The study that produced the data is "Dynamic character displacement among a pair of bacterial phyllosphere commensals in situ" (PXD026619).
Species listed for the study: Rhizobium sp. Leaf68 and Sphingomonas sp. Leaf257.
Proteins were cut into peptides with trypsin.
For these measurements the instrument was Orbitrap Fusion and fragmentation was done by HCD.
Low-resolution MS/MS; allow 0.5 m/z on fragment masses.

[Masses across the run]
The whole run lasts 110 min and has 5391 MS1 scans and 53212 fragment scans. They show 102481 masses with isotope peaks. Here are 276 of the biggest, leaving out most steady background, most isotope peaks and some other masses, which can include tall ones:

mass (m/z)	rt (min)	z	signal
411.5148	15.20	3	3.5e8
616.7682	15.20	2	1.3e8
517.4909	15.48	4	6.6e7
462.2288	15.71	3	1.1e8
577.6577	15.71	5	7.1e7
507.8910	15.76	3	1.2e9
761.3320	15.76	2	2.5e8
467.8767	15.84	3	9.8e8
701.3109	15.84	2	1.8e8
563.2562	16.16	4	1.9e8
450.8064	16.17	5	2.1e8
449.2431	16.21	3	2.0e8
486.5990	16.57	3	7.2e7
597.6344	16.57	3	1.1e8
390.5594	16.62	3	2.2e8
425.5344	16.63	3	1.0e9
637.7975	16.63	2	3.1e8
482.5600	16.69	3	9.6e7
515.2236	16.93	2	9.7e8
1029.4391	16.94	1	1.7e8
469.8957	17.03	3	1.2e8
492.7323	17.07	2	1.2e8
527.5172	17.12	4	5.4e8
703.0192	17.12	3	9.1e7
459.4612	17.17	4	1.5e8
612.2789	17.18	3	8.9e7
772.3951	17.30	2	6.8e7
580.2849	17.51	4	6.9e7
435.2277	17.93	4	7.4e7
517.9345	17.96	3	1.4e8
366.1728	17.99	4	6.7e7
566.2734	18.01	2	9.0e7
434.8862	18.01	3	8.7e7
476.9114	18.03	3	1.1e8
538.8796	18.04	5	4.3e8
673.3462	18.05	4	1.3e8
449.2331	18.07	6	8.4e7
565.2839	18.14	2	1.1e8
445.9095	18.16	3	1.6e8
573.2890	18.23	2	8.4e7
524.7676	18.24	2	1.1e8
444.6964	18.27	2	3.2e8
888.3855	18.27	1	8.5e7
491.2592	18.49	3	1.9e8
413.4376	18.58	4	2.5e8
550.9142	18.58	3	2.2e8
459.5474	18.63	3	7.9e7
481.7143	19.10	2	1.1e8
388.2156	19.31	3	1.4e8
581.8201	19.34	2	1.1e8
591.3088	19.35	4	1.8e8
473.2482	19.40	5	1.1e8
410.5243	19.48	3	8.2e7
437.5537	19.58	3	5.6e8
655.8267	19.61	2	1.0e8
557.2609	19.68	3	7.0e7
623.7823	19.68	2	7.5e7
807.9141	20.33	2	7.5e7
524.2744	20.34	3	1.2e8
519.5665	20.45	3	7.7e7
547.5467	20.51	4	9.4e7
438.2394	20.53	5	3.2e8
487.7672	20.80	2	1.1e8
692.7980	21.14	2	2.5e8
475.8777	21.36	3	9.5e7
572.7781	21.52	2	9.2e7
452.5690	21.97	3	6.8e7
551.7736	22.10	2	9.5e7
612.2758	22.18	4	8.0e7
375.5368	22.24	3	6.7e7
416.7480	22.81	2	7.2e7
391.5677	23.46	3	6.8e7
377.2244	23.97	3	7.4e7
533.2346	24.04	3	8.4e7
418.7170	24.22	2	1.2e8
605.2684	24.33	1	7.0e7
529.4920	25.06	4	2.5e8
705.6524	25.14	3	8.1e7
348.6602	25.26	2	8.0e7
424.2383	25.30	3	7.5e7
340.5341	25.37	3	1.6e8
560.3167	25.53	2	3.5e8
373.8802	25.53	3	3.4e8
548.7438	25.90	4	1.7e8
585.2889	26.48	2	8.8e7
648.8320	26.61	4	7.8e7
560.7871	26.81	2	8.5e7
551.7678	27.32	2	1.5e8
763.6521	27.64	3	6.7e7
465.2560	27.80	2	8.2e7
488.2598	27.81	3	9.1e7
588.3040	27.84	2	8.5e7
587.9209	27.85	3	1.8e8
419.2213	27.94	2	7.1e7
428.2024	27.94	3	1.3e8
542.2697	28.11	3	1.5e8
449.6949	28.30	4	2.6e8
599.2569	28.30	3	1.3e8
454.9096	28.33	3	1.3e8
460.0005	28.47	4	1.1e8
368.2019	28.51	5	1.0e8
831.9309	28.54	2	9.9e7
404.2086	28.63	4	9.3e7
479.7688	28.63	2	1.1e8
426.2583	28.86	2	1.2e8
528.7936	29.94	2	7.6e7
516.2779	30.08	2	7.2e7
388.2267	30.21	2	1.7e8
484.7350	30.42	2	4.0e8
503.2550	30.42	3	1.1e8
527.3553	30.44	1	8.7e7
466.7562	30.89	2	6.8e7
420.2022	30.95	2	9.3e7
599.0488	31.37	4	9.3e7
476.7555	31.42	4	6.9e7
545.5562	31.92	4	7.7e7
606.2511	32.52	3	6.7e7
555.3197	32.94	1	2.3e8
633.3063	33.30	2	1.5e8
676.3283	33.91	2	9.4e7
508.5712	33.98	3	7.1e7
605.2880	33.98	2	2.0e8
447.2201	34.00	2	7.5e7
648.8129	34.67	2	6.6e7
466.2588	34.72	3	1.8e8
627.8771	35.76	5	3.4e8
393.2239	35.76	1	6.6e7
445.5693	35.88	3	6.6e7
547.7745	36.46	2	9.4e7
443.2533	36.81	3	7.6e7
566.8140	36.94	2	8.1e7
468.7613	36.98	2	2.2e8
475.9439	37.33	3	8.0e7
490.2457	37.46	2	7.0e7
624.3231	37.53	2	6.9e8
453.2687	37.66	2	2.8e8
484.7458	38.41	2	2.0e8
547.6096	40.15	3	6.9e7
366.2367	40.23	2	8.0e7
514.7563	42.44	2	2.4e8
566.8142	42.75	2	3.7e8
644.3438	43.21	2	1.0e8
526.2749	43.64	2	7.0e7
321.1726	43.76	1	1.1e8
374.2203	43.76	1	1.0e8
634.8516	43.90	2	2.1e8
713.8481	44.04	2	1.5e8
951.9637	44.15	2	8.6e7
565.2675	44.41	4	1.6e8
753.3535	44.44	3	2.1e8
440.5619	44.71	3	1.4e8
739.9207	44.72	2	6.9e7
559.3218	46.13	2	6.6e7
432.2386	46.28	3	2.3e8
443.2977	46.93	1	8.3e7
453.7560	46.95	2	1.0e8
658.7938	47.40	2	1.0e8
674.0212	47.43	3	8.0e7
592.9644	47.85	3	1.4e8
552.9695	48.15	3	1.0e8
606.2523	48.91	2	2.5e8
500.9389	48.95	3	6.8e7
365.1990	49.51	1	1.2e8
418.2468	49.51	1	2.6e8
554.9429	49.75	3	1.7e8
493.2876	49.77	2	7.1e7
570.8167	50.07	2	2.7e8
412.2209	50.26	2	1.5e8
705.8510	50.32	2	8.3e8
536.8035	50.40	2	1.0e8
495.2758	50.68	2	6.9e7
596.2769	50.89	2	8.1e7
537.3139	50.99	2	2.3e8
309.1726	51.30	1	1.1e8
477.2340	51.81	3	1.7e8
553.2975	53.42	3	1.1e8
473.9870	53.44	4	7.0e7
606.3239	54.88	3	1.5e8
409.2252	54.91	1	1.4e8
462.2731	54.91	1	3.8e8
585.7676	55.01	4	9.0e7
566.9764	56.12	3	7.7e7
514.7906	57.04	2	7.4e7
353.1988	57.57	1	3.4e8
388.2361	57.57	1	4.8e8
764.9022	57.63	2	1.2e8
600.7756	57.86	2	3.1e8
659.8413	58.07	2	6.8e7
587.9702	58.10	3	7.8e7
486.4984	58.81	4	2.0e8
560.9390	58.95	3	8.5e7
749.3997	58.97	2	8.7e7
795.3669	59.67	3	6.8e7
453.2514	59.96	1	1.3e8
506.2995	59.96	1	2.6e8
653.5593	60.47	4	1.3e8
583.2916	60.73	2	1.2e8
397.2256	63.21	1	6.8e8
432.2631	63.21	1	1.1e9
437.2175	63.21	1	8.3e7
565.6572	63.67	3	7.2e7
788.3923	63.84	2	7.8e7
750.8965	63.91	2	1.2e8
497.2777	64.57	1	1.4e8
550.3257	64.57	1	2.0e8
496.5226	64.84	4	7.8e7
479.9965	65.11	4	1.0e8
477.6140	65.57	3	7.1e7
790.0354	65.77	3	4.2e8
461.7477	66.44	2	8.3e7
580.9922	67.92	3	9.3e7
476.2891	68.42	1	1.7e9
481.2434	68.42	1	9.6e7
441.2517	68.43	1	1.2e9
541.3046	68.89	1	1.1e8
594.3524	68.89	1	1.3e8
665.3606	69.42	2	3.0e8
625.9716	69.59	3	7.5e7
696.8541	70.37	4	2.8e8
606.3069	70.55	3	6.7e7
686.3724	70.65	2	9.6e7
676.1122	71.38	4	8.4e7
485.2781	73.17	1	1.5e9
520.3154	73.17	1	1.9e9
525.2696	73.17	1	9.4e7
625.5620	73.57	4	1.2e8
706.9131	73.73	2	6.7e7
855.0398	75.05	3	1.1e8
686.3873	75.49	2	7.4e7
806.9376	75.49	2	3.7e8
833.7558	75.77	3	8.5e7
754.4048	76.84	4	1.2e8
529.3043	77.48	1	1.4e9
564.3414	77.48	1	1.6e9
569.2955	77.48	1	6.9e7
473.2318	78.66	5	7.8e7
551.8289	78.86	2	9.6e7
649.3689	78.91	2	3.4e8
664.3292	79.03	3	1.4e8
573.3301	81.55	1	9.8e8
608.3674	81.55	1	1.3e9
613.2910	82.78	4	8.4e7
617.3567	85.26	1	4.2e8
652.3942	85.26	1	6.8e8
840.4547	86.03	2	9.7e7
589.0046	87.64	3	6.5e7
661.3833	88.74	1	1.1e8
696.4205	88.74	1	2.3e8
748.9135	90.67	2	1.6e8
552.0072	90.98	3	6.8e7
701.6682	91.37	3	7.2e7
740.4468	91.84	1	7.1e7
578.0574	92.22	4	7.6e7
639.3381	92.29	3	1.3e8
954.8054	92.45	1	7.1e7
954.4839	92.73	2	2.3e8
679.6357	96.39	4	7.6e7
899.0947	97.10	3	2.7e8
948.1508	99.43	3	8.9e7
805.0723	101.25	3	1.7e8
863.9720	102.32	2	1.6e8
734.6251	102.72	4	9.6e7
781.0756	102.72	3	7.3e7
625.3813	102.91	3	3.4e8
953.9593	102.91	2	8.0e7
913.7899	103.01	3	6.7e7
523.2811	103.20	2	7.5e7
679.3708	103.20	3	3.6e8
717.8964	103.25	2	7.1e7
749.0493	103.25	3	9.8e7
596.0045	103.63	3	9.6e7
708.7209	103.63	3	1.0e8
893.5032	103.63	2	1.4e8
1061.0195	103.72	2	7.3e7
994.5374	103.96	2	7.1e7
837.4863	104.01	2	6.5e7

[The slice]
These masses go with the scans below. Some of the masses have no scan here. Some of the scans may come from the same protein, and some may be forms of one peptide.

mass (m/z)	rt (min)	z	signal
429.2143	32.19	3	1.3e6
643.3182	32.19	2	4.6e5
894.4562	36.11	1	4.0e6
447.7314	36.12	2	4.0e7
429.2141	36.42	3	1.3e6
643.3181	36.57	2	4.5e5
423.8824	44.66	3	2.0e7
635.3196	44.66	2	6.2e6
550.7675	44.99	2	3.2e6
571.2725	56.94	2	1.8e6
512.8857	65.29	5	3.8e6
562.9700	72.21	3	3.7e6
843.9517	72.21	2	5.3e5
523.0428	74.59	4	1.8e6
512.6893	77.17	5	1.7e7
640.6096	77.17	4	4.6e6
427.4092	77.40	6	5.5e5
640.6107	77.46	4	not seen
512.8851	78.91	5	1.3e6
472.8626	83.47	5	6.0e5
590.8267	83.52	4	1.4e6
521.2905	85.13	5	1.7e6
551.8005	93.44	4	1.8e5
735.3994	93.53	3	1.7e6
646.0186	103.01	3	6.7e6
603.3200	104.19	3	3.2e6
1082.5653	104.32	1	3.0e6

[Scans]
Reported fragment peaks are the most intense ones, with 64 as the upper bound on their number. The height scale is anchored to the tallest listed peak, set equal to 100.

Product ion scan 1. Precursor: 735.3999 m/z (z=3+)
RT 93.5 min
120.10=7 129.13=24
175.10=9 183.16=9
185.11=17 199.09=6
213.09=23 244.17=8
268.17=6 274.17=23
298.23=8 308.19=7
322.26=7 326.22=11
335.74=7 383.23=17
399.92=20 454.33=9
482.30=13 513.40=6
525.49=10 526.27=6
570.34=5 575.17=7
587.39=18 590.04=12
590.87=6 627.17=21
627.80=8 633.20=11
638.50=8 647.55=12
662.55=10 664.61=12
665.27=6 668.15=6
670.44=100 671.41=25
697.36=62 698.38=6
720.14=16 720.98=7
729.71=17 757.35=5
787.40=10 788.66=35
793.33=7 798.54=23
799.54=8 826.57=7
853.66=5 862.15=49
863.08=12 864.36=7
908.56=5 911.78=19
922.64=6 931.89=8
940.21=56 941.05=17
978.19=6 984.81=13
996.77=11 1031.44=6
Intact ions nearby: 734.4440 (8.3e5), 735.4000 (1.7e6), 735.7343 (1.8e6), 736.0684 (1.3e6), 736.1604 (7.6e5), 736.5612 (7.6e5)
Peak assignments: imm F 120.10, y1 175.10, a2 185.11, b2 213.09, y2 274.17, a3 298.23, b3-H2O 308.19, b3 326.22, y6++ 335.74, b4 383.23, y7++ 399.92, a5 454.33, b5 482.30, y9++ 513.40, y10++ 570.34, y11++ or y17+++ 627.17, b12++ 647.55, y12++ 662.55, y6 670.44, y6 isotope 671.41, y19+++ 697.36, y13++ 720.14, precursor-H2O+++ 729.71, y14++ 788.66, y7 798.54, y7 isotope 799.54, y15++ 862.15, y16++ 911.78, y17++ 940.21, y18++ 996.77
Proposed peptide: DPIGVFHDALNNIKPGIEVR - high, 99%
From: 30S ribosomal protein S7 (rpsG, A0ABU5LVV9, Sphingomonas sanguinis)

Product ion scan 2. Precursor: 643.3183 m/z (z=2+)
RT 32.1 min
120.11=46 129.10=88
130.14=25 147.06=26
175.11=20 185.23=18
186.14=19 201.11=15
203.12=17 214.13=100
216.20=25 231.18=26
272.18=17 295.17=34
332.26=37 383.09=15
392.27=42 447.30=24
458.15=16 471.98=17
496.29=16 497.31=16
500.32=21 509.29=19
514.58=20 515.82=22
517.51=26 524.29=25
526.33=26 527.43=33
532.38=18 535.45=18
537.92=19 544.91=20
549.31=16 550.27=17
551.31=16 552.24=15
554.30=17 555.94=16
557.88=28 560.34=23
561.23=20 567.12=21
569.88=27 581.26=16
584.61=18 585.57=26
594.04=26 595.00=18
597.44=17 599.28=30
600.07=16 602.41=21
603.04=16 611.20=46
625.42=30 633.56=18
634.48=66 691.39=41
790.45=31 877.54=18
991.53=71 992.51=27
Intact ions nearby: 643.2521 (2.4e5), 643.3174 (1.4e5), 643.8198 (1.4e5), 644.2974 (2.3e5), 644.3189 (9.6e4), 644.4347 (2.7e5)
Peak assignments: y1-H2O 129.10, y1 147.06, b2 295.17, y3 332.26, y4 447.30, b4 or y9++ 496.29, y5 560.34, y10++ 569.88, precursor-H2O++ 634.48, y6 691.39, y7 790.45, y8 877.54, y9 991.53, y9 isotope 992.51
Proposed peptide: FM[+15.9949]NSVMLDGKK - high, 99%
From: 30S ribosomal protein S7 (rpsG, A0ABU5LVV9, Sphingomonas sanguinis)

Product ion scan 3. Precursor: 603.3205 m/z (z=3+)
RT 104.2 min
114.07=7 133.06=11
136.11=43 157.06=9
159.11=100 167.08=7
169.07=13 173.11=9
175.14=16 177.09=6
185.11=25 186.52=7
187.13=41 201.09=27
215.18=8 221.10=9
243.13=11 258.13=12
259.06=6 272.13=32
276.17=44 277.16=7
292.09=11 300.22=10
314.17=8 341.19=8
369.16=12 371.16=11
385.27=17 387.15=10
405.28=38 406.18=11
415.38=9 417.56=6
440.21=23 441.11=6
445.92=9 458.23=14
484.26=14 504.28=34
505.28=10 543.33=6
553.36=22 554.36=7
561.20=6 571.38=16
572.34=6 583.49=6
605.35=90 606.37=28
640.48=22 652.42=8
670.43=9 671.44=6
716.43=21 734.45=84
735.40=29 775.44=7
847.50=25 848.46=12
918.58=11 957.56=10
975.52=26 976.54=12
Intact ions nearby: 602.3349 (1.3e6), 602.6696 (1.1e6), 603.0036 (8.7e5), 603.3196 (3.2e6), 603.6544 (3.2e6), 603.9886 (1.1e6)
Peak assignments: imm Y 136.11, y1-H2O 157.06, a2 159.11, y1 175.14, b2 187.13, b3 258.13, y2 276.17, b4-H2O 369.16, b4 387.15, y3 405.28, y3 isotope 406.18, b5-H2O 440.21, b5-H2O isotope 441.11, b9++ 445.92, b5 458.23, y4 504.28, y4 isotope 505.28, a6 543.33, b6-H2O 553.36, b6-H2O isotope 554.36, b6 571.38, b6 isotope 572.34, y5 605.35, y5 isotope 606.37, b7-H2O 652.42, b7 670.43, y6-H2O 716.43, y6 734.45, y6 isotope 735.40, y7 847.50, y7 isotope 848.46, y8 918.58, y9-H2O 957.56, y9 975.52, y9 isotope 976.54
Proposed peptide: SVAEAIVYGALETVETR - high, 99%
From: 30S ribosomal protein S7 (rpsG, A0ABU5LVV9, Sphingomonas sanguinis)

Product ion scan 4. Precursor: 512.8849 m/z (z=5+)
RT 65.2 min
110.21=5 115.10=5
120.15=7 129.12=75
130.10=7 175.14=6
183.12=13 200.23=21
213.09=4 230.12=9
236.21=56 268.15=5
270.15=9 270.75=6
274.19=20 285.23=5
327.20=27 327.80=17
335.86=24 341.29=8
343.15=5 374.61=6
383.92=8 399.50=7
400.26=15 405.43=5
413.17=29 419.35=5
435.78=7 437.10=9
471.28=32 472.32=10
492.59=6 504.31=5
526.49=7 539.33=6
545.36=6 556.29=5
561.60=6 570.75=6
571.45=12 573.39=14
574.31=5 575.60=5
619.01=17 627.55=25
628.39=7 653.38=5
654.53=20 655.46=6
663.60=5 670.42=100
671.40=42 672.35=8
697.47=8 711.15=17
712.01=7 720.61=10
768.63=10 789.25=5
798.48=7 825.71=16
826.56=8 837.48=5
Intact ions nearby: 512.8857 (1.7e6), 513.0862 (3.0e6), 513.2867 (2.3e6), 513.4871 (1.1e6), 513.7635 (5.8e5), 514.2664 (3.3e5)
Relative to scan 1, the neutral mass is about 356.21 Da heavier. Recurring here: scan 1's y1, y2, y6, y6++, y7 and y13++. Shifted by that mass, divided by the ion's charge: that scan's b12++ to 825.71 (b15++ here).
Peak assignments: imm H 110.21, imm F 120.15, y1 175.14, b2-NH3 183.12, b2 200.23, b4++ 236.21, y2 274.19, y6++ 335.86, b6++ 341.29, b4 471.28, b4 isotope 472.32, y5-NH3 556.29, y5 573.39, y5 isotope 574.31, b11++ 619.01, y11++ 627.55, b12++ 654.53, y6 670.42, y6 isotope 671.40, b13++ 711.15, y13++ 720.61, b14++ 768.63, y7 798.48, b15++ 825.71, b8 837.48
Proposed peptide: AKRDPIGVFHDALN[+0.9840]NIKPGIEVR - low, 55% or AKRDPIGVFHDALNN[+0.9840]IKPGIEVR - low, 40%
From: 30S ribosomal protein S7 (rpsG, A0ABU5LVV9, Sphingomonas sanguinis)

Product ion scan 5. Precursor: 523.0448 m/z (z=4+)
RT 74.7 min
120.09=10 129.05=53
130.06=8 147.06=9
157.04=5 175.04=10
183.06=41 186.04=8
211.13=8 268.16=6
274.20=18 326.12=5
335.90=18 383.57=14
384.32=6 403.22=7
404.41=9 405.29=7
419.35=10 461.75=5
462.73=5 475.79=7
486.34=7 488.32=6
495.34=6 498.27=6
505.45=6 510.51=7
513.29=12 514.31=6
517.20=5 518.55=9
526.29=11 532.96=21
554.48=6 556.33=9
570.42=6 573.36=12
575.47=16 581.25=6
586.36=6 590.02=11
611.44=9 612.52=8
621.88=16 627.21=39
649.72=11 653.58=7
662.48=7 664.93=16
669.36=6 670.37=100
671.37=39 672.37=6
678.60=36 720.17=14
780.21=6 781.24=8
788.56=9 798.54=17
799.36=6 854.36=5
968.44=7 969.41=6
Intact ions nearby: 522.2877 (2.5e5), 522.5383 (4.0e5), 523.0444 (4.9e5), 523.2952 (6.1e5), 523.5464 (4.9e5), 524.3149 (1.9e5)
Compared with scan 1, this peptide measures about 115.03 Da lighter. The peaks in common include scan 1's y6, y6++, y7, y9++, y10++, y12++, y13++ and y14++. Moved by the same mass, divided by the ion's charge: scan 1's b3 to 211.13 (b2 here), b4 to 268.16 (b3 here), b12++ to 590.02 (b11++ here).
Peak assignments: imm F 120.09, y1 175.04, a2 183.06, b2 211.13, b3 268.16, y2 274.20, y6++ 335.90, b7++ 383.57, y3 403.22, b8++ 419.35, b9++ 475.79, a5 486.34, y4-H2O 498.27, y9++ 513.29, precursor-H2O++++ 518.55, y14+++ 526.29, b10++ 532.96, y5-NH3 556.33, y10++ 570.42, y5 573.36, b11++ 590.02, y11++ or y17+++ 627.21, y12++ 662.48, y18+++ 664.93, y6 670.37, y6 isotope 671.37, y13++ 720.17, y14++ 788.56, y7 798.54, y7 isotope 799.36
Proposed peptide: PIGVFHDALNNIKPGIEVR - high, 99%
From: 30S ribosomal protein S7 (rpsG, A0ABU5LVV9, Sphingomonas sanguinis)

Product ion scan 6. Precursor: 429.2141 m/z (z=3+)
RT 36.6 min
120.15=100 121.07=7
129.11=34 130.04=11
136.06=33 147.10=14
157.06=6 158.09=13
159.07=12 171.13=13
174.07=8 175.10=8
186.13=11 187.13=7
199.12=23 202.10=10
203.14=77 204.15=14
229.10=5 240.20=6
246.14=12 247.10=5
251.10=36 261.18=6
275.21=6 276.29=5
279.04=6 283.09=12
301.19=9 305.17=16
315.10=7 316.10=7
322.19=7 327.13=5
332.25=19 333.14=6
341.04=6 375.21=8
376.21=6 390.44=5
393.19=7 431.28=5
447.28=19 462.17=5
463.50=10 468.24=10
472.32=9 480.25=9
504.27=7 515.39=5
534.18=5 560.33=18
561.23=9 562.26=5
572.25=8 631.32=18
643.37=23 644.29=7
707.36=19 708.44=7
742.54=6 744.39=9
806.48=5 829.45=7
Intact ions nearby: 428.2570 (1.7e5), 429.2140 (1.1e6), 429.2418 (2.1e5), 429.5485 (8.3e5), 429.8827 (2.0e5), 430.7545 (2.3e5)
The same neutral mass as scan 2, at another charge, but 4 min later. A modification may sit on another residue here, which would move the fragments between the two sites. Recurring here: scan 2's y1, y3, y4 and y5.
Peak assignments: imm F 120.15, y1-H2O 129.11, y1 147.10, a2 251.10, b2-H2O 261.18, y2 275.21, b2 279.04, y3 332.25, b3-H2O 375.21, b3 393.19, y4 447.28, b4-H2O 462.17, b4 480.25, y9++ 504.27, y5 560.33, y6 707.36, y6 isotope 708.44, y7 806.48
Proposed peptide: FMNSVM[+15.9949]LDGKK - high, 99%
From: 30S ribosomal protein S7 (rpsG, A0ABU5LVV9, Sphingomonas sanguinis)

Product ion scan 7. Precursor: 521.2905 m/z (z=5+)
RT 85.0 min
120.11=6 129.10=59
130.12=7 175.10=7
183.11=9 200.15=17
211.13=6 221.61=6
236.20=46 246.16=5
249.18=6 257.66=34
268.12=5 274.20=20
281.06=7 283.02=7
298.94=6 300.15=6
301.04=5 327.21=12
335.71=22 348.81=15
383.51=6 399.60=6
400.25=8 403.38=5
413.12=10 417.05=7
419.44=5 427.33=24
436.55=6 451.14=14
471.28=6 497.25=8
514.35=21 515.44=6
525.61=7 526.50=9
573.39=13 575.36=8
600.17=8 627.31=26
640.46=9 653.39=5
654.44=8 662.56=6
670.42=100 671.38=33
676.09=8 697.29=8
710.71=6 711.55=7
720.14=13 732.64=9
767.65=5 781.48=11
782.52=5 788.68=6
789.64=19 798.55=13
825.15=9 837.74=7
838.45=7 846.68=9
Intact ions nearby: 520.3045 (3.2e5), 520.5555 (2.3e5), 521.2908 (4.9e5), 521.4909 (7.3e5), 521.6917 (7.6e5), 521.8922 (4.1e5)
Peak assignments: imm F 120.11, y1 175.10, b3++ 200.15, b4++ 257.66, y2 274.20, y6++ 335.71, y3 403.38, b11+++ 427.33, b12+++ 451.14, b4-NH3 497.25, b4 514.35, b4 isotope 515.44, y5 573.39, y15+++ 575.36, y17+++ or y11++ 627.31, b11++ 640.46, y12++ 662.56, y6 670.42, y6 isotope 671.38, b12++ 676.09, y19+++ 697.29, y13++ 720.14, b13++ 732.64, b7 781.48, b7 isotope 782.52, y14++ 788.68, b14++ 789.64, y7 798.55, b15++ 846.68
Proposed peptide: [+43.0058]-AKRDPIGVFHDALNNIKPGIEVR - low, 45% or anything else - low, 55%
From: 30S ribosomal protein S7 (rpsG, A0ABU5LVV9, Sphingomonas sanguinis), if the peptide is right

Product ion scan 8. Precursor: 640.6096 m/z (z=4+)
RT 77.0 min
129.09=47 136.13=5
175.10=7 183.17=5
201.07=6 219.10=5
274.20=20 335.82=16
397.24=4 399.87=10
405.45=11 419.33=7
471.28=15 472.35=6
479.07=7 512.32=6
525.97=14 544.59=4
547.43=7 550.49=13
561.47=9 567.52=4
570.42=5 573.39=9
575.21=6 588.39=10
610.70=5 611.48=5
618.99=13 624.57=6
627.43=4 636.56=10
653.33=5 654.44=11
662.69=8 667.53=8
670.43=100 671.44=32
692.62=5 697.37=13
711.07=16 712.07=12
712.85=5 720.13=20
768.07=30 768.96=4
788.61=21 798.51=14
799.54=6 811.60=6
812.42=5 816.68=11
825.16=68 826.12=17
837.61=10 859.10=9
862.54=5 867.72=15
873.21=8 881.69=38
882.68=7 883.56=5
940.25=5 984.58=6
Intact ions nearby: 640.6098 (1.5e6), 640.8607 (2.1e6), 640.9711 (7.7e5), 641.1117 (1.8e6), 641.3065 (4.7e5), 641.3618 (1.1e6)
Compared with scan 1, the neutral mass is about 355.23 Da heavier. The peaks in common include scan 1's y6++, y7, y7++, y10++, y13++, y14++, y17++ and y19+++. Shifted by that mass, divided by the ion's charge: scan 1's b5 to 837.61 (b8 here), b12++ to 825.16 (b15++ here).
Peak assignments: y1 175.10, b2-NH3 183.17, y2 274.20, y6++ 335.82, y7++ 399.87, b8++ 419.33, b4 471.28, b4 isotope 472.35, y14+++ 525.97, b10++ 561.47, y10++ 570.42, y5 573.39, b16+++ 588.39, b11++ 618.99, b12++ 654.44, y6 670.43, y6 isotope 671.44, y19+++ 697.37, b13++ or y13-H2O++ 711.07, y13++ 720.13, b14++ 768.07, y14++ 788.61, y7 798.51, y7 isotope 799.54, b15++ 825.16, b8 837.61, b16++ 881.69, y17++ 940.25, b9 984.58
Proposed peptide: AKRDPIGVFHDALNNIKPGIEVR - high, 99%
From: 30S ribosomal protein S7 (rpsG, A0ABU5LVV9, Sphingomonas sanguinis)

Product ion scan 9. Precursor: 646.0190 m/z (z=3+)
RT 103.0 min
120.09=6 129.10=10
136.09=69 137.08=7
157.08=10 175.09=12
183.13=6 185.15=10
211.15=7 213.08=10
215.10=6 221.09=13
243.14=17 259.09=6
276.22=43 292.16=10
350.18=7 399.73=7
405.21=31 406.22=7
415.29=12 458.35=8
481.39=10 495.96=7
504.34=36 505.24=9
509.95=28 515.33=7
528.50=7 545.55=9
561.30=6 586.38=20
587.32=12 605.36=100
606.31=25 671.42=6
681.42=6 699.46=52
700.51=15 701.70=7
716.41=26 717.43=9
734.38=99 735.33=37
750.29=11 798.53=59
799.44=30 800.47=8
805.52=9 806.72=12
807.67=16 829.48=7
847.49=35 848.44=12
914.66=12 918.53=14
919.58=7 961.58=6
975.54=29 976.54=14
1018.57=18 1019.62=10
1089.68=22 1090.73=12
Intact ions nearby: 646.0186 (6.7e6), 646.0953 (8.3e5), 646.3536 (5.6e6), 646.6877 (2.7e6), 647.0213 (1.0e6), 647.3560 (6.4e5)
Against scan 3, the neutral mass is about 128.10 Da heavier. The peaks in common include scan 3's y2, y3, y4, y5, y6, y7, y8 and y9. Moved by the same mass, divided by the ion's charge: that scan's b4 to 515.33 (b5 here), b5 to 586.38 (b6 here), b6 to 699.46 (b7 here), b7 to 798.53 (b8 here), b9++ to 509.95 (b10++ here).
Peak assignments: imm Y 136.09, y1-H2O 157.08, y1 175.09, y2-NH3 259.09, y2 276.22, b7++ 350.18, b8++ 399.73, y3 405.21, y3 isotope 406.22, b9++ 481.39, y4 504.34, y4 isotope 505.24, b10++ 509.95, b5 515.33, b11++ 545.55, b6 586.38, y5 605.36, y5 isotope 606.31, a7 671.42, b7-H2O 681.42, b7 699.46, b7 isotope 700.51, y6-H2O 716.41, y6 734.38, y6 isotope 735.33, b8 798.53, b8 isotope 799.44, y7-H2O 829.48, y7 847.49, y7 isotope 848.44, y8 918.53, y8 isotope 919.58, b9 961.58, y9 975.54, y9 isotope 976.54, b10 1018.57, b10 isotope 1019.62, b11 1089.68, b11 isotope 1090.73
Proposed peptide: KSVAEAIVYGALETVETR - high, 99%
From: 30S ribosomal protein S7 (rpsG, A0ABU5LVV9, Sphingomonas sanguinis)

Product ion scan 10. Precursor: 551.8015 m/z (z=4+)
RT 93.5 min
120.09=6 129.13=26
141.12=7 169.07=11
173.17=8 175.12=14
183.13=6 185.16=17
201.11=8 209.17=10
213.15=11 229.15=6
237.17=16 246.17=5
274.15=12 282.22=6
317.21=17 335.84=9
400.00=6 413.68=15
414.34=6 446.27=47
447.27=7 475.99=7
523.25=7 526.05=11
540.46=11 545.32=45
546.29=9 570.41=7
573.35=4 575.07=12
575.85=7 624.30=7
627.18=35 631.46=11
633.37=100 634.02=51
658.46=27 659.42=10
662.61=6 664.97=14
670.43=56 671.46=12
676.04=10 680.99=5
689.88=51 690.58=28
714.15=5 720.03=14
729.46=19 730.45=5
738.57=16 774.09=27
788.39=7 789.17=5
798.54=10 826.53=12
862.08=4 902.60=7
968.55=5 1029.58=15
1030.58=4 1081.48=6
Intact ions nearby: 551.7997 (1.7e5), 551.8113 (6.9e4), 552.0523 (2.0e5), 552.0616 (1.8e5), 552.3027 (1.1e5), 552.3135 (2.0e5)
The same neutral mass as scan 1, at another charge and at about the same time. Shared peaks include that scan's y6++, y7, y7++, y10++, y12++, y13++, y14++ and y15++.
Peak assignments: imm F 120.09, y1 175.12, a2 185.16, b2 213.15, y2 274.15, y6++ 335.84, y7++ 400.00, y14+++ 526.05, y10++ 570.41, y5 573.35, y15+++ 575.07, y11++ or y17+++ 627.18, y12++ 662.61, y18+++ 664.97, y6 670.43, y6 isotope 671.46, y13++ 720.03, y14++ 788.39, y7 798.54, y15++ 862.08, y16-H2O++ 902.60
Proposed peptide: DPIGVFHDALNNIKPGIEVR - high, 99%
From: 30S ribosomal protein S7 (rpsG, A0ABU5LVV9, Sphingomonas sanguinis)

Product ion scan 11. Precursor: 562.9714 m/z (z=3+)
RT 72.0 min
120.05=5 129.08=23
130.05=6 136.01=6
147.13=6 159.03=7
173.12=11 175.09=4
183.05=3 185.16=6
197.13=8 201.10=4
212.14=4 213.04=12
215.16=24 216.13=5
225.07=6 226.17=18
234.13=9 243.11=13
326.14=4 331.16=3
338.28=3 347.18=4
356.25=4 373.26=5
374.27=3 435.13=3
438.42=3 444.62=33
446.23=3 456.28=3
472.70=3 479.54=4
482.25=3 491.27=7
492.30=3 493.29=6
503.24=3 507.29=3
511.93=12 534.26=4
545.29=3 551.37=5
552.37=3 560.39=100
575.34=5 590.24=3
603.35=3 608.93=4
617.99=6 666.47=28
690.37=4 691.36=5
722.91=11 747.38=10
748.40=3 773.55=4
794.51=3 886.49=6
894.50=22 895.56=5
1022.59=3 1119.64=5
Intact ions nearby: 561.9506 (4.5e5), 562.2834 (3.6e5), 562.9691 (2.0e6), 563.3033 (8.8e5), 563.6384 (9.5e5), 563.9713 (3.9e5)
Peak assignments: imm F 120.05, y1-H2O 129.08, y1 147.13, a2 215.16, y2 234.13, b2 243.11, b3-H2O 338.28, y3 347.18, b3 356.25, y12+++ 444.62, y4 446.23, y9++ 511.93, y10++ 560.39, y5 575.34, y11++ 617.99, y12++ 666.47, y6 690.37, y13++ 722.91, y7 747.38, y7 isotope 748.40, y8 894.50, y8 isotope 895.56, y9 1022.59, y10 1119.64
Proposed peptide: EILPDPKFGDEVLSK - high, 99%
From: 30S ribosomal protein S7 (rpsG, A0ABU5LVV9, Sphingomonas sanguinis)

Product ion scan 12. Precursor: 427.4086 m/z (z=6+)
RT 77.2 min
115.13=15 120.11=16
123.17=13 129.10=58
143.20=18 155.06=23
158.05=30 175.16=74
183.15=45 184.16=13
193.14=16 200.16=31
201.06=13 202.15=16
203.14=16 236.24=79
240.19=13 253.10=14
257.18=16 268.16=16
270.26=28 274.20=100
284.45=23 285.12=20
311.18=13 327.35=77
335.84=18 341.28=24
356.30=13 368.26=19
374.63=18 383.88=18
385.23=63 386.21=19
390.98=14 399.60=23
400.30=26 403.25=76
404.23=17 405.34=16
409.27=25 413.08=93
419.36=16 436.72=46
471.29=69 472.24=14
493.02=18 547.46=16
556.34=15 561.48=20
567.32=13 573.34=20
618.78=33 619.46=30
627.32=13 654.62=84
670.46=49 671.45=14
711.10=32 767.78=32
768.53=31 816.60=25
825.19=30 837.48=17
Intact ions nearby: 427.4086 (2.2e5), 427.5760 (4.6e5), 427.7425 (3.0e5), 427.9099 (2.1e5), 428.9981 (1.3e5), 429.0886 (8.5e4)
Same neutral mass as scan 8, in a different charge state and at about the same time. Shared peaks include that scan's b12++, b14++, b15++, y1, y2, y5, y6 and y6++.
Peak assignments: imm F 120.11, y1 175.16, b2-NH3 183.15, b2 200.16, y3++ 202.15, b4++ 236.24, y2-NH3 257.18, y2 274.20, y6++ 335.84, b6++ 341.28, b3 356.30, y3 403.25, y3 isotope 404.23, b11+++ 413.08, b8++ 419.36, b12+++ 436.72, b4 471.29, b4 isotope 472.24, b9++ 493.02, y5-NH3 556.34, b10++ 561.48, y5 573.34, b11++ 618.78, y17+++ or y11++ 627.32, b12++ 654.62, y6 670.46, y6 isotope 671.45, b13++ 711.10, b14++ 767.78, b15++ 825.19, b8 837.48
Proposed peptide: AKRDPIGVFHDALNNIKPGIEVR - high, 99%
From: 30S ribosomal protein S7 (rpsG, A0ABU5LVV9, Sphingomonas sanguinis)

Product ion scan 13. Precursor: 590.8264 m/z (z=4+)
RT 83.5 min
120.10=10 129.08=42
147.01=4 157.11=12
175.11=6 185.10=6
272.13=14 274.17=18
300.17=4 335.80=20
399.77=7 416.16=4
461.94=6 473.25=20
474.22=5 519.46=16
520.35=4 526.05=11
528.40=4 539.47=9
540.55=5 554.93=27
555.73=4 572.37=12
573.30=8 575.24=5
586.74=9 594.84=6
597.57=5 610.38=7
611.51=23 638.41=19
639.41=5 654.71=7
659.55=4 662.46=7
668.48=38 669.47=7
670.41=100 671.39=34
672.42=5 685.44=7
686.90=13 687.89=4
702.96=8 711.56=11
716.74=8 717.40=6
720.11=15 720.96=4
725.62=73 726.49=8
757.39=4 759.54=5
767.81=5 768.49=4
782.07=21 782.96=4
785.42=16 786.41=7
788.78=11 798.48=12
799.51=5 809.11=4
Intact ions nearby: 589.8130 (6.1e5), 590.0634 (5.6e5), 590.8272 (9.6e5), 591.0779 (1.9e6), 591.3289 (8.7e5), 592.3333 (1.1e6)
Compared with scan 1, the neutral mass is about 156.10 Da heavier. The peaks in common include scan 1's y2, y6, y6++, y7, y7++, y12++, y13++ and y14++. Shifted by that mass, divided by the ion's charge: that scan's b5 to 638.41 (b6 here), b12++ to 725.62 (b13++ here).
Peak assignments: imm F 120.10, a1 129.08, y1-H2O 157.11, y1 175.11, b3++ 185.10, b2 272.13, y2 274.17, y6++ 335.80, y7++ 399.77, b9++ 519.46, y14+++ 526.05, b10++ 554.93, b11++ 611.51, b6 638.41, b6 isotope 639.41, y12++ 662.46, b12++ 668.48, y6 670.41, y6 isotope 671.39, y13++ 720.11, b13++ 725.62, b14++ 782.07, b7 785.42, b7 isotope 786.41, y14++ 788.78, y7 798.48, y7 isotope 799.51
Proposed peptide: RDPIGVFHDALNNIKPGIEVR - high, 99%
From: 30S ribosomal protein S7 (rpsG, A0ABU5LVV9, Sphingomonas sanguinis)

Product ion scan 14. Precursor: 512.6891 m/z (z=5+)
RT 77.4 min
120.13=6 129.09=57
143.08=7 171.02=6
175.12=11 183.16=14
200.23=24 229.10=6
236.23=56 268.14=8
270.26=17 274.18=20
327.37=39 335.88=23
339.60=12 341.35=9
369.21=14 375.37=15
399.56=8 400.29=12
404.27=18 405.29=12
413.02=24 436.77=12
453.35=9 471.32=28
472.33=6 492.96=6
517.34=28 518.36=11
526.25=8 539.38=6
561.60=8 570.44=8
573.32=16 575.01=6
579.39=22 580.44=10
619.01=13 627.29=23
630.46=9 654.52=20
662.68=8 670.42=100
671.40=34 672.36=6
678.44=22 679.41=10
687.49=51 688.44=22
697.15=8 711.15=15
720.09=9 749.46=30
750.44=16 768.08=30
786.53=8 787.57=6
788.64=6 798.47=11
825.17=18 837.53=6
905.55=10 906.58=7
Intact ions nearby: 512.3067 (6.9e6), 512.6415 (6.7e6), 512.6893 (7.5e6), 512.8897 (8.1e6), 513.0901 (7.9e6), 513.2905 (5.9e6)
Same neutral mass as scan 8, in a different charge state and at about the same time. Shared peaks include that scan's y2, y5, y6, y6++, y7, y10++, y14++ and y14+++.
Peak assignments: imm F 120.13, y1 175.12, b2-NH3 183.16, b2 200.23, b4++ 236.23, y2 274.18, y6++ 335.88, b6++ 341.35, b4-H2O 453.35, b4 471.32, b4 isotope 472.33, b9++ 492.96, y14+++ 526.25, y10++ 570.44, y5 573.32, y15+++ 575.01, b11++ 619.01, y17+++ or y11++ 627.29, b12++ 654.52, y12++ 662.68, y6 670.42, y6 isotope 671.40, b13++ or y13-H2O++ 711.15, y13++ or b20+++ 720.09, b14++ 768.08, y14++ 788.64, y7 798.47, b15++ 825.17, b8 837.53
Proposed peptide: AKRDPIGVFHDALNNIKPGIEVR - high, 99%
From: 30S ribosomal protein S7 (rpsG, A0ABU5LVV9, Sphingomonas sanguinis)

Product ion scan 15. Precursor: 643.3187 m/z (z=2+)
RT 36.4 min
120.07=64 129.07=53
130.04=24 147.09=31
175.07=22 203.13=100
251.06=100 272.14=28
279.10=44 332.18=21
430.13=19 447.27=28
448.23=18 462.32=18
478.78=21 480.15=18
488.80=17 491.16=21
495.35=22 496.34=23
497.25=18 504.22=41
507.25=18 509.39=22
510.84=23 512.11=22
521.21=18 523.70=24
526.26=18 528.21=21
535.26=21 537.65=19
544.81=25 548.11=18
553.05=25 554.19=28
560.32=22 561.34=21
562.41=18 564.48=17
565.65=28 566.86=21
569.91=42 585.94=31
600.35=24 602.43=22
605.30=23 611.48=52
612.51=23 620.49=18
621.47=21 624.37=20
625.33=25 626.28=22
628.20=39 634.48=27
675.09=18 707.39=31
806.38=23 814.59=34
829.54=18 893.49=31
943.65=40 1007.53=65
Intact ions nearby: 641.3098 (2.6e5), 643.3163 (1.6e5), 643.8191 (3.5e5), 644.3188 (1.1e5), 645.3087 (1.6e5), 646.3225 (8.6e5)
Same precursor as scan 2, but 4 min later. A modification may sit on another residue here, which would move the fragments between the two sites. Shared peaks include scan 2's y1, y3, y4, y5 and y10++.
Peak assignments: y1-H2O 129.07, y1 147.09, a2 251.06, b2 279.10, y3 332.18, y4 447.27, b4 480.15, y9++ 504.22, y5 560.32, y10++ 569.91, precursor-H2O++ 634.48, y6 707.39, y7 806.38, y8 893.49, y9 1007.53
Proposed peptide: FMNSVM[+15.9949]LDGKK - high, 99%
From: 30S ribosomal protein S7 (rpsG, A0ABU5LVV9, Sphingomonas sanguinis)

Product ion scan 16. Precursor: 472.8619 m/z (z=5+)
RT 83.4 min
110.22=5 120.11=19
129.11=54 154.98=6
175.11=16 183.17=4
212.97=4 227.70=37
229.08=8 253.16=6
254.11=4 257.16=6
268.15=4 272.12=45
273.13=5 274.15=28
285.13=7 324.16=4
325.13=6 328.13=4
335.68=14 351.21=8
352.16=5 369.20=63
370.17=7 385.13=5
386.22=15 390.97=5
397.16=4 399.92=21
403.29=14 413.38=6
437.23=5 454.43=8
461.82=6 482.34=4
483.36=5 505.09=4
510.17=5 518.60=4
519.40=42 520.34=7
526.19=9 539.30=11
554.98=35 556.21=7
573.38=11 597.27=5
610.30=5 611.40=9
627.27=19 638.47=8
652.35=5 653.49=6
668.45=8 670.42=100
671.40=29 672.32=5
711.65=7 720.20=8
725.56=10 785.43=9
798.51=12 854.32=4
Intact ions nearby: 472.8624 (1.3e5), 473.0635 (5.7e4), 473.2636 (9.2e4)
Same neutral mass as scan 13, in a different charge state and at about the same time. Recurring here: that scan's b13++, y1, y2, y6, y6++, y7, y7++ and y14+++.
Peak assignments: imm H 110.22, imm F 120.11, a1 129.11, y1 175.11, y2-NH3 257.16, b2 272.12, y2 274.15, y6++ 335.68, b3-H2O 351.21, b3 369.20, b3 isotope 370.17, y3-NH3 386.22, y7++ 399.92, y3 403.29, b4 482.34, b9++ 519.40, y14+++ 526.19, b5 539.30, b10++ 554.98, y5 573.38, b11++ 611.40, y17+++ or y11++ 627.27, b6 638.47, y6-H2O 652.35, b12++ 668.45, y6 670.42, y6 isotope 671.40, b13++ 725.56, b7 785.43, y7 798.51
Proposed peptide: RDPIGVFHDALNNIKPGIEVR - high, 99%
From: 30S ribosomal protein S7 (rpsG, A0ABU5LVV9, Sphingomonas sanguinis)

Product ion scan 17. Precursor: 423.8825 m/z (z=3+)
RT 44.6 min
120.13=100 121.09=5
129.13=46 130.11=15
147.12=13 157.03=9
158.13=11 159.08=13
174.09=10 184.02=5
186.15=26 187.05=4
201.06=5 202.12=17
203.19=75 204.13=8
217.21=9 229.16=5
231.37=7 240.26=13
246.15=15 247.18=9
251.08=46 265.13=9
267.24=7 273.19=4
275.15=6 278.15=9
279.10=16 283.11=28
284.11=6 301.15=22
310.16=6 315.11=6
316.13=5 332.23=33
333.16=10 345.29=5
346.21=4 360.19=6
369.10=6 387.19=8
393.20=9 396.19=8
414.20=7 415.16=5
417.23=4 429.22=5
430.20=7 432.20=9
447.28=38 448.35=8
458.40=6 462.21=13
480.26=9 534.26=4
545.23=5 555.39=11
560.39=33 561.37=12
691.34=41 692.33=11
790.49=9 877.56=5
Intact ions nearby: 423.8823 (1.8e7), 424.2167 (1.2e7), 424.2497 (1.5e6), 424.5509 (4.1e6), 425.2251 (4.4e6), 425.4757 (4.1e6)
Against scan 6, this peptide measures about 15.99 Da lighter. Recurring here: that scan's b2, b3, b4, y1, y2, y3, y4 and y5. Shifted by that mass: scan 6's y6 to 691.34, y7 to 790.49.
Peak assignments: imm F 120.13, y1-H2O 129.13, y1 147.12, a2 251.08, y2 275.15, b2 279.10, y3 332.23, b3 393.20, y7++ 396.19, y4-H2O 429.22, y4 447.28, y4 isotope 448.35, b4-H2O 462.21, b4 480.26, y5 560.39, y5 isotope 561.37, y6 691.34, y7 790.49, y8 877.56
Proposed peptide: FMNSVMLDGKK - high, 99%
From: 30S ribosomal protein S7 (rpsG, A0ABU5LVV9, Sphingomonas sanguinis)

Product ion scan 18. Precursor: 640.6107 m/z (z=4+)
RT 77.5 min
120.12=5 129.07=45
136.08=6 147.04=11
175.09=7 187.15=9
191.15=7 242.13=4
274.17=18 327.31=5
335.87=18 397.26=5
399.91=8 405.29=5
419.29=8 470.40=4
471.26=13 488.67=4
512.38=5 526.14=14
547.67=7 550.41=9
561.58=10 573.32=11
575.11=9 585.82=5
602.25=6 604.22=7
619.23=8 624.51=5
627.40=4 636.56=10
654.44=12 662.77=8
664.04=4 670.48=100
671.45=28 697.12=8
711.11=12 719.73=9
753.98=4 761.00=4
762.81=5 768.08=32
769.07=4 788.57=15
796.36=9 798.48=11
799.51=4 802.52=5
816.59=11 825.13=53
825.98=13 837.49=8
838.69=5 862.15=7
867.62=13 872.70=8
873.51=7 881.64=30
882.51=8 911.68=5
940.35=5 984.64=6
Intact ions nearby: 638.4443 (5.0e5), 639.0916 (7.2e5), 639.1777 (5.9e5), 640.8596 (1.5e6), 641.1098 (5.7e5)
The same precursor as scan 8 and at about the same time. Shared peaks include scan 8's y2, y5, y6, y6++, y7, y7++, y14++ and y14+++.
Peak assignments: imm F 120.12, y1 175.09, y2 274.17, y6++ 335.87, y7++ 399.91, b8++ 419.29, b4 471.26, y14+++ 526.14, b15+++ or b5-H2O 550.41, b10++ 561.58, y5 573.32, y15+++ 575.11, b11++ 619.23, b12++ 654.44, y12++ 662.77, y6 670.48, y6 isotope 671.45, b13++ or y13-H2O++ 711.11, y13++ or b20+++ 719.73, b14++ 768.08, y14++ 788.57, y7 798.48, y7 isotope 799.51, b15++ 825.13, b8 837.49, b8 isotope 838.69, y15++ 862.15, b16++ 881.64, b9 984.64
Proposed peptide: AKRDPIGVFHDALNNIKPGIEVR - high, 99%
From: 30S ribosomal protein S7 (rpsG, A0ABU5LVV9, Sphingomonas sanguinis)

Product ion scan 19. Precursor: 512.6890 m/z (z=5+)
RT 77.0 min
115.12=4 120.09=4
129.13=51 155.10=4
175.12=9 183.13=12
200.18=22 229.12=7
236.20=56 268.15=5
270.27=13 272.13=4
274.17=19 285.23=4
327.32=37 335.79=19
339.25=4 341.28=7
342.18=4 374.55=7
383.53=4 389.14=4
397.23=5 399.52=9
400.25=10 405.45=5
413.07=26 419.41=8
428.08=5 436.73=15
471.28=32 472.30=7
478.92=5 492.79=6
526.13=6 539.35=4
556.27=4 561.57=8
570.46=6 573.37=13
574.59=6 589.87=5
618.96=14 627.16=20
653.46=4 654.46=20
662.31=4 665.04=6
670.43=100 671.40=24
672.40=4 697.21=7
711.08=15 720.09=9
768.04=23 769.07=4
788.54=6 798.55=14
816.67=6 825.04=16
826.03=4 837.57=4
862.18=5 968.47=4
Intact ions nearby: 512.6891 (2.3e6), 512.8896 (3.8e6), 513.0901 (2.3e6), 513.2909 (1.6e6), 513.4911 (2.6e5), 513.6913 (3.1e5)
The same precursor as scan 14 and at about the same time. Shared peaks include that scan's y1, y2, y5, y6, y6++, y7, y10++ and y14++.
Peak assignments: imm F 120.09, y1 175.12, b2-NH3 183.13, b2 200.18, b4++ 236.20, y2 274.17, y6++ 335.79, b3-NH3 339.25, b6++ 341.28, b11+++ 413.07, b8++ 419.41, b4 471.28, b4 isotope 472.30, b9++ 492.79, b10++ 561.57, y10++ 570.46, y5 573.37, b11++ 618.96, y11++ or y17+++ 627.16, b12++ 654.46, y6 670.43, y6 isotope 671.40, b13++ or y13-H2O++ 711.08, y13++ or b20+++ 720.09, b14++ 768.04, y14++ 788.54, y7 798.55, b15++ 825.04, b8 837.57, y15++ 862.18
Proposed peptide: AKRDPIGVFHDALNNIKPGIEVR - high, 99%
From: 30S ribosomal protein S7 (rpsG, A0ABU5LVV9, Sphingomonas sanguinis)

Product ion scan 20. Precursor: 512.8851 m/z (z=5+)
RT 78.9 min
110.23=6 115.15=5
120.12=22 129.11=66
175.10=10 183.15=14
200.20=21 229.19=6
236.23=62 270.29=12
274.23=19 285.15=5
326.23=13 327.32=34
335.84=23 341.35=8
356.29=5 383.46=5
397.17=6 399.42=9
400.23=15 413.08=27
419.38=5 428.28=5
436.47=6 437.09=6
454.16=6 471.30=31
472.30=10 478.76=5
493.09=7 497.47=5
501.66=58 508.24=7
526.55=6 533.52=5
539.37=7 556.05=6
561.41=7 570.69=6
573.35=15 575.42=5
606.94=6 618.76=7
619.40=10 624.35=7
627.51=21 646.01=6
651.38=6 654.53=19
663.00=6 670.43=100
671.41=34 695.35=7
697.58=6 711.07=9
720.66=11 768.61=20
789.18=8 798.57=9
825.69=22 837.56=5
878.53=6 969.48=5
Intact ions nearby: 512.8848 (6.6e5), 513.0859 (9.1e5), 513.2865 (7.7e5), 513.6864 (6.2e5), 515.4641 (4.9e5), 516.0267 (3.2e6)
Relative to scan 18, the neutral mass is about 0.98 Da heavier. Recurring here: that scan's y1, y2, y5, y6, y6++, y7, y7++ and y12++.
Peak assignments: imm H 110.23, imm F 120.12, y1 175.10, b2-NH3 183.15, b2 200.20, b4++ 236.23, y2 274.23, y6++ 335.84, b6++ 341.35, b3 356.29, y7++ 400.23, b8++ 419.38, b4 471.30, b4 isotope 472.30, b10++ 561.41, y5 573.35, y11++ 627.51, b12++ 654.53, y12++ 663.00, y6 670.43, y6 isotope 671.41, b13++ 711.07, y13++ 720.66, b14++ 768.61, y14++ 789.18, y7 798.57, b15++ 825.69, b8 837.56
Proposed peptide: AKRDPIGVFHDALN[+0.9840]NIKPGIEVR - medium, 70% or AKRDPIGVFHDALNN[+0.9840]IKPGIEVR - very low, 25%
From: 30S ribosomal protein S7 (rpsG, A0ABU5LVV9, Sphingomonas sanguinis)

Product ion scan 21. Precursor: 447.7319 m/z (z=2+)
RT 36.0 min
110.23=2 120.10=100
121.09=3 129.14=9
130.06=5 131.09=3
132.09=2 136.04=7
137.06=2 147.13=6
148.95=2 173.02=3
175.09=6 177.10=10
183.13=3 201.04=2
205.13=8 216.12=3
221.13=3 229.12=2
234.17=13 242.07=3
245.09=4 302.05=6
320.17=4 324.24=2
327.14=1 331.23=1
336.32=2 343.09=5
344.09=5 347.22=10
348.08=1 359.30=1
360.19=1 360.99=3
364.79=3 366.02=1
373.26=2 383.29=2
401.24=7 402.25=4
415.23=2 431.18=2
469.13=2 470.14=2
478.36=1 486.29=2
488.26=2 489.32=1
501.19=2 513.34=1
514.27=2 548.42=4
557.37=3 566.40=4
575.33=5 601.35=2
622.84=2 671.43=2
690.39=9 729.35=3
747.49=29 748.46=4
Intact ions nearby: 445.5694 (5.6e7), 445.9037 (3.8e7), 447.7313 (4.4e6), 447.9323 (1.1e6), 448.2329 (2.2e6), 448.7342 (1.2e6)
Against scan 11, this peptide measures about 792.44 Da lighter. The peaks in common include that scan's y1, y2, y3, y5, y6 and y7.
Peak assignments: y1-H2O 129.14, y1 147.13, a2 177.10, b2 205.13, y2-H2O 216.12, y2 234.17, b3-H2O 302.05, b3 320.17, y3 347.22, y5-H2O 557.37, y5 575.33, y6 690.39, y7-H2O 729.35, y7 747.49
Proposed peptide: FGDEVLSK - high, 99%
From: 30S ribosomal protein S7 (rpsG, A0ABU5LVV9, Sphingomonas sanguinis)

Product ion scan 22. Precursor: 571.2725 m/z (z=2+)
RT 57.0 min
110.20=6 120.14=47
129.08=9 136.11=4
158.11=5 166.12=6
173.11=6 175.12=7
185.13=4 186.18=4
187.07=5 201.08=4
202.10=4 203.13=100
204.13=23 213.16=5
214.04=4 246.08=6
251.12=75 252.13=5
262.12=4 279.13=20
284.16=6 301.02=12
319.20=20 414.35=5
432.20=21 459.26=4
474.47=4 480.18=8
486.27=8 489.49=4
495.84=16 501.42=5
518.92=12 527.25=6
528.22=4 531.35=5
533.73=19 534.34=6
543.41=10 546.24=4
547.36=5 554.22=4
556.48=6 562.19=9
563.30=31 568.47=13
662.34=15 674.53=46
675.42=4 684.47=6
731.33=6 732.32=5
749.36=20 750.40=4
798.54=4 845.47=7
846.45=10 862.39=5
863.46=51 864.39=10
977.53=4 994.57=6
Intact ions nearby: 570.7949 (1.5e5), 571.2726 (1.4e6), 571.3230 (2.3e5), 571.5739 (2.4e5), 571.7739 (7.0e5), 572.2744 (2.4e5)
Relative to scan 17, this peptide measures about 128.10 Da lighter. The peaks in common include that scan's b2 and b4. Moved by the same mass: scan 17's y3 to 204.13 (y2 here), y4 to 319.20 (y3 here), y5 to 432.20 (y4 here), y6 to 563.30 (y5 here), y7 to 662.34 (y6 here).
Peak assignments: y1-H2O 129.08, y2-H2O 186.18, y2-NH3 187.07, y2 204.13, a2 251.12, b2 279.13, y3 319.20, y4 432.20, b4 480.18, y5-NH3 546.24, y5 563.30, y6 662.34, y7-H2O 731.33, y7 749.36, y7 isotope 750.40, y8-H2O 845.47, y8-NH3 846.45, y8 863.46, y8 isotope 864.39, y9 994.57
Proposed peptide: FMNSVMLDGK - high, 99%
From: 30S ribosomal protein S7 (rpsG, A0ABU5LVV9, Sphingomonas sanguinis)

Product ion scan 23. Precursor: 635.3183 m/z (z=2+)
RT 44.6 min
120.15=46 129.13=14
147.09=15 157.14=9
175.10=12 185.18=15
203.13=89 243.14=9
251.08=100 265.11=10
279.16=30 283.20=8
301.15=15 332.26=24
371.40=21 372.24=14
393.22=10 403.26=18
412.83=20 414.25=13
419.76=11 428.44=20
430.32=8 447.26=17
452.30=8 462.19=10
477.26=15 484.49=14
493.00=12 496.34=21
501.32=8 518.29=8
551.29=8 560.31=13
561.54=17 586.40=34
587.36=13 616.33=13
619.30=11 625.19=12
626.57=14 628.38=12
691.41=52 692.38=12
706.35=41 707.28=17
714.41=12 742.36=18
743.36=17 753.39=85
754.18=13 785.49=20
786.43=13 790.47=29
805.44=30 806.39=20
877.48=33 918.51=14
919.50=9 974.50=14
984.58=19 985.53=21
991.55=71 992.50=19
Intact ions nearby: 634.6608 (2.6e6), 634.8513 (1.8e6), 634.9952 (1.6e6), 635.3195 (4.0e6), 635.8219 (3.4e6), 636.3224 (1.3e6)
The same neutral mass as scan 17, at another charge and at about the same time. Shared peaks include that scan's b3, y1, y3, y4, y5, y6, y7 and y8.
Peak assignments: y1-H2O 129.13, y1 147.09, a2 251.08, b2 279.16, y3 332.26, b3 393.22, y4 447.26, a4 452.30, b4-H2O 462.19, y9++ 496.34, a5 551.29, y5 560.31, precursor-H2O++ 626.57, y6 691.41, y6 isotope 692.38, y7 790.47, b7-H2O 805.44, y8 877.48, y9-NH3 974.50, y9 991.55, y9 isotope 992.50
Proposed peptide: FMNSVMLDGKK - high, 99%
From: 30S ribosomal protein S7 (rpsG, A0ABU5LVV9, Sphingomonas sanguinis)

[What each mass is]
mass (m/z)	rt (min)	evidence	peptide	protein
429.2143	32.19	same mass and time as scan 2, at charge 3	FM[+15.9949]NSVMLDGKK	rpsG
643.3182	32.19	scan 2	FM[+15.9949]NSVMLDGKK	rpsG
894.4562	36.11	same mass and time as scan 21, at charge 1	FGDEVLSK	rpsG
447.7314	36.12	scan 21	FGDEVLSK	rpsG
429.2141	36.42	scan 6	FMNSVM[+15.9949]LDGKK	rpsG
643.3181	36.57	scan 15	FMNSVM[+15.9949]LDGKK	rpsG
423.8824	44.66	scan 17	FMNSVMLDGKK	rpsG
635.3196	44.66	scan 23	FMNSVMLDGKK	rpsG
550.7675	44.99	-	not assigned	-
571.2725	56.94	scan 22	FMNSVMLDGK	rpsG
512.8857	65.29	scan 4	AKRDPIGVFHDALN[+0.9840]NIKPGIEVR (site uncertain)	rpsG
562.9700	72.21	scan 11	EILPDPKFGDEVLSK	rpsG
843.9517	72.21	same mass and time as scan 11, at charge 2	EILPDPKFGDEVLSK	rpsG
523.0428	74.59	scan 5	PIGVFHDALNNIKPGIEVR	rpsG
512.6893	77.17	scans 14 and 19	AKRDPIGVFHDALNNIKPGIEVR	rpsG
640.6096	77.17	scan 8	AKRDPIGVFHDALNNIKPGIEVR	rpsG
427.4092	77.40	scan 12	AKRDPIGVFHDALNNIKPGIEVR	rpsG
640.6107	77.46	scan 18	AKRDPIGVFHDALNNIKPGIEVR	rpsG
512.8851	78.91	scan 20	AKRDPIGVFHDALN[+0.9840]NIKPGIEVR (site uncertain)	rpsG
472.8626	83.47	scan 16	RDPIGVFHDALNNIKPGIEVR	rpsG
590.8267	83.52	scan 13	RDPIGVFHDALNNIKPGIEVR	rpsG
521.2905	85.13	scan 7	[+43.0058]-AKRDPIGVFHDALNNIKPGIEVR (only a guess)	rpsG, if the peptide is right
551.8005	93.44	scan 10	DPIGVFHDALNNIKPGIEVR	rpsG
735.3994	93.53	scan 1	DPIGVFHDALNNIKPGIEVR	rpsG
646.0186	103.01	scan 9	KSVAEAIVYGALETVETR	rpsG
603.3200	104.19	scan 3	SVAEAIVYGALETVETR	rpsG
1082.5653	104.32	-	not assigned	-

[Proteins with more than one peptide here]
- Scans 1, 2, 3, 4, 5, 6, 8, 9, 10, 11, 12, 13, 14, 15, 16, 17, 18, 19, 20, 21, 22 and 23: 10 peptides of 30S ribosomal protein S7 (rpsG, A0ABU5LVV9, Sphingomonas sanguinis). These scans cover residues 11-76 of its 156 residues. Scan 7 may belong here too.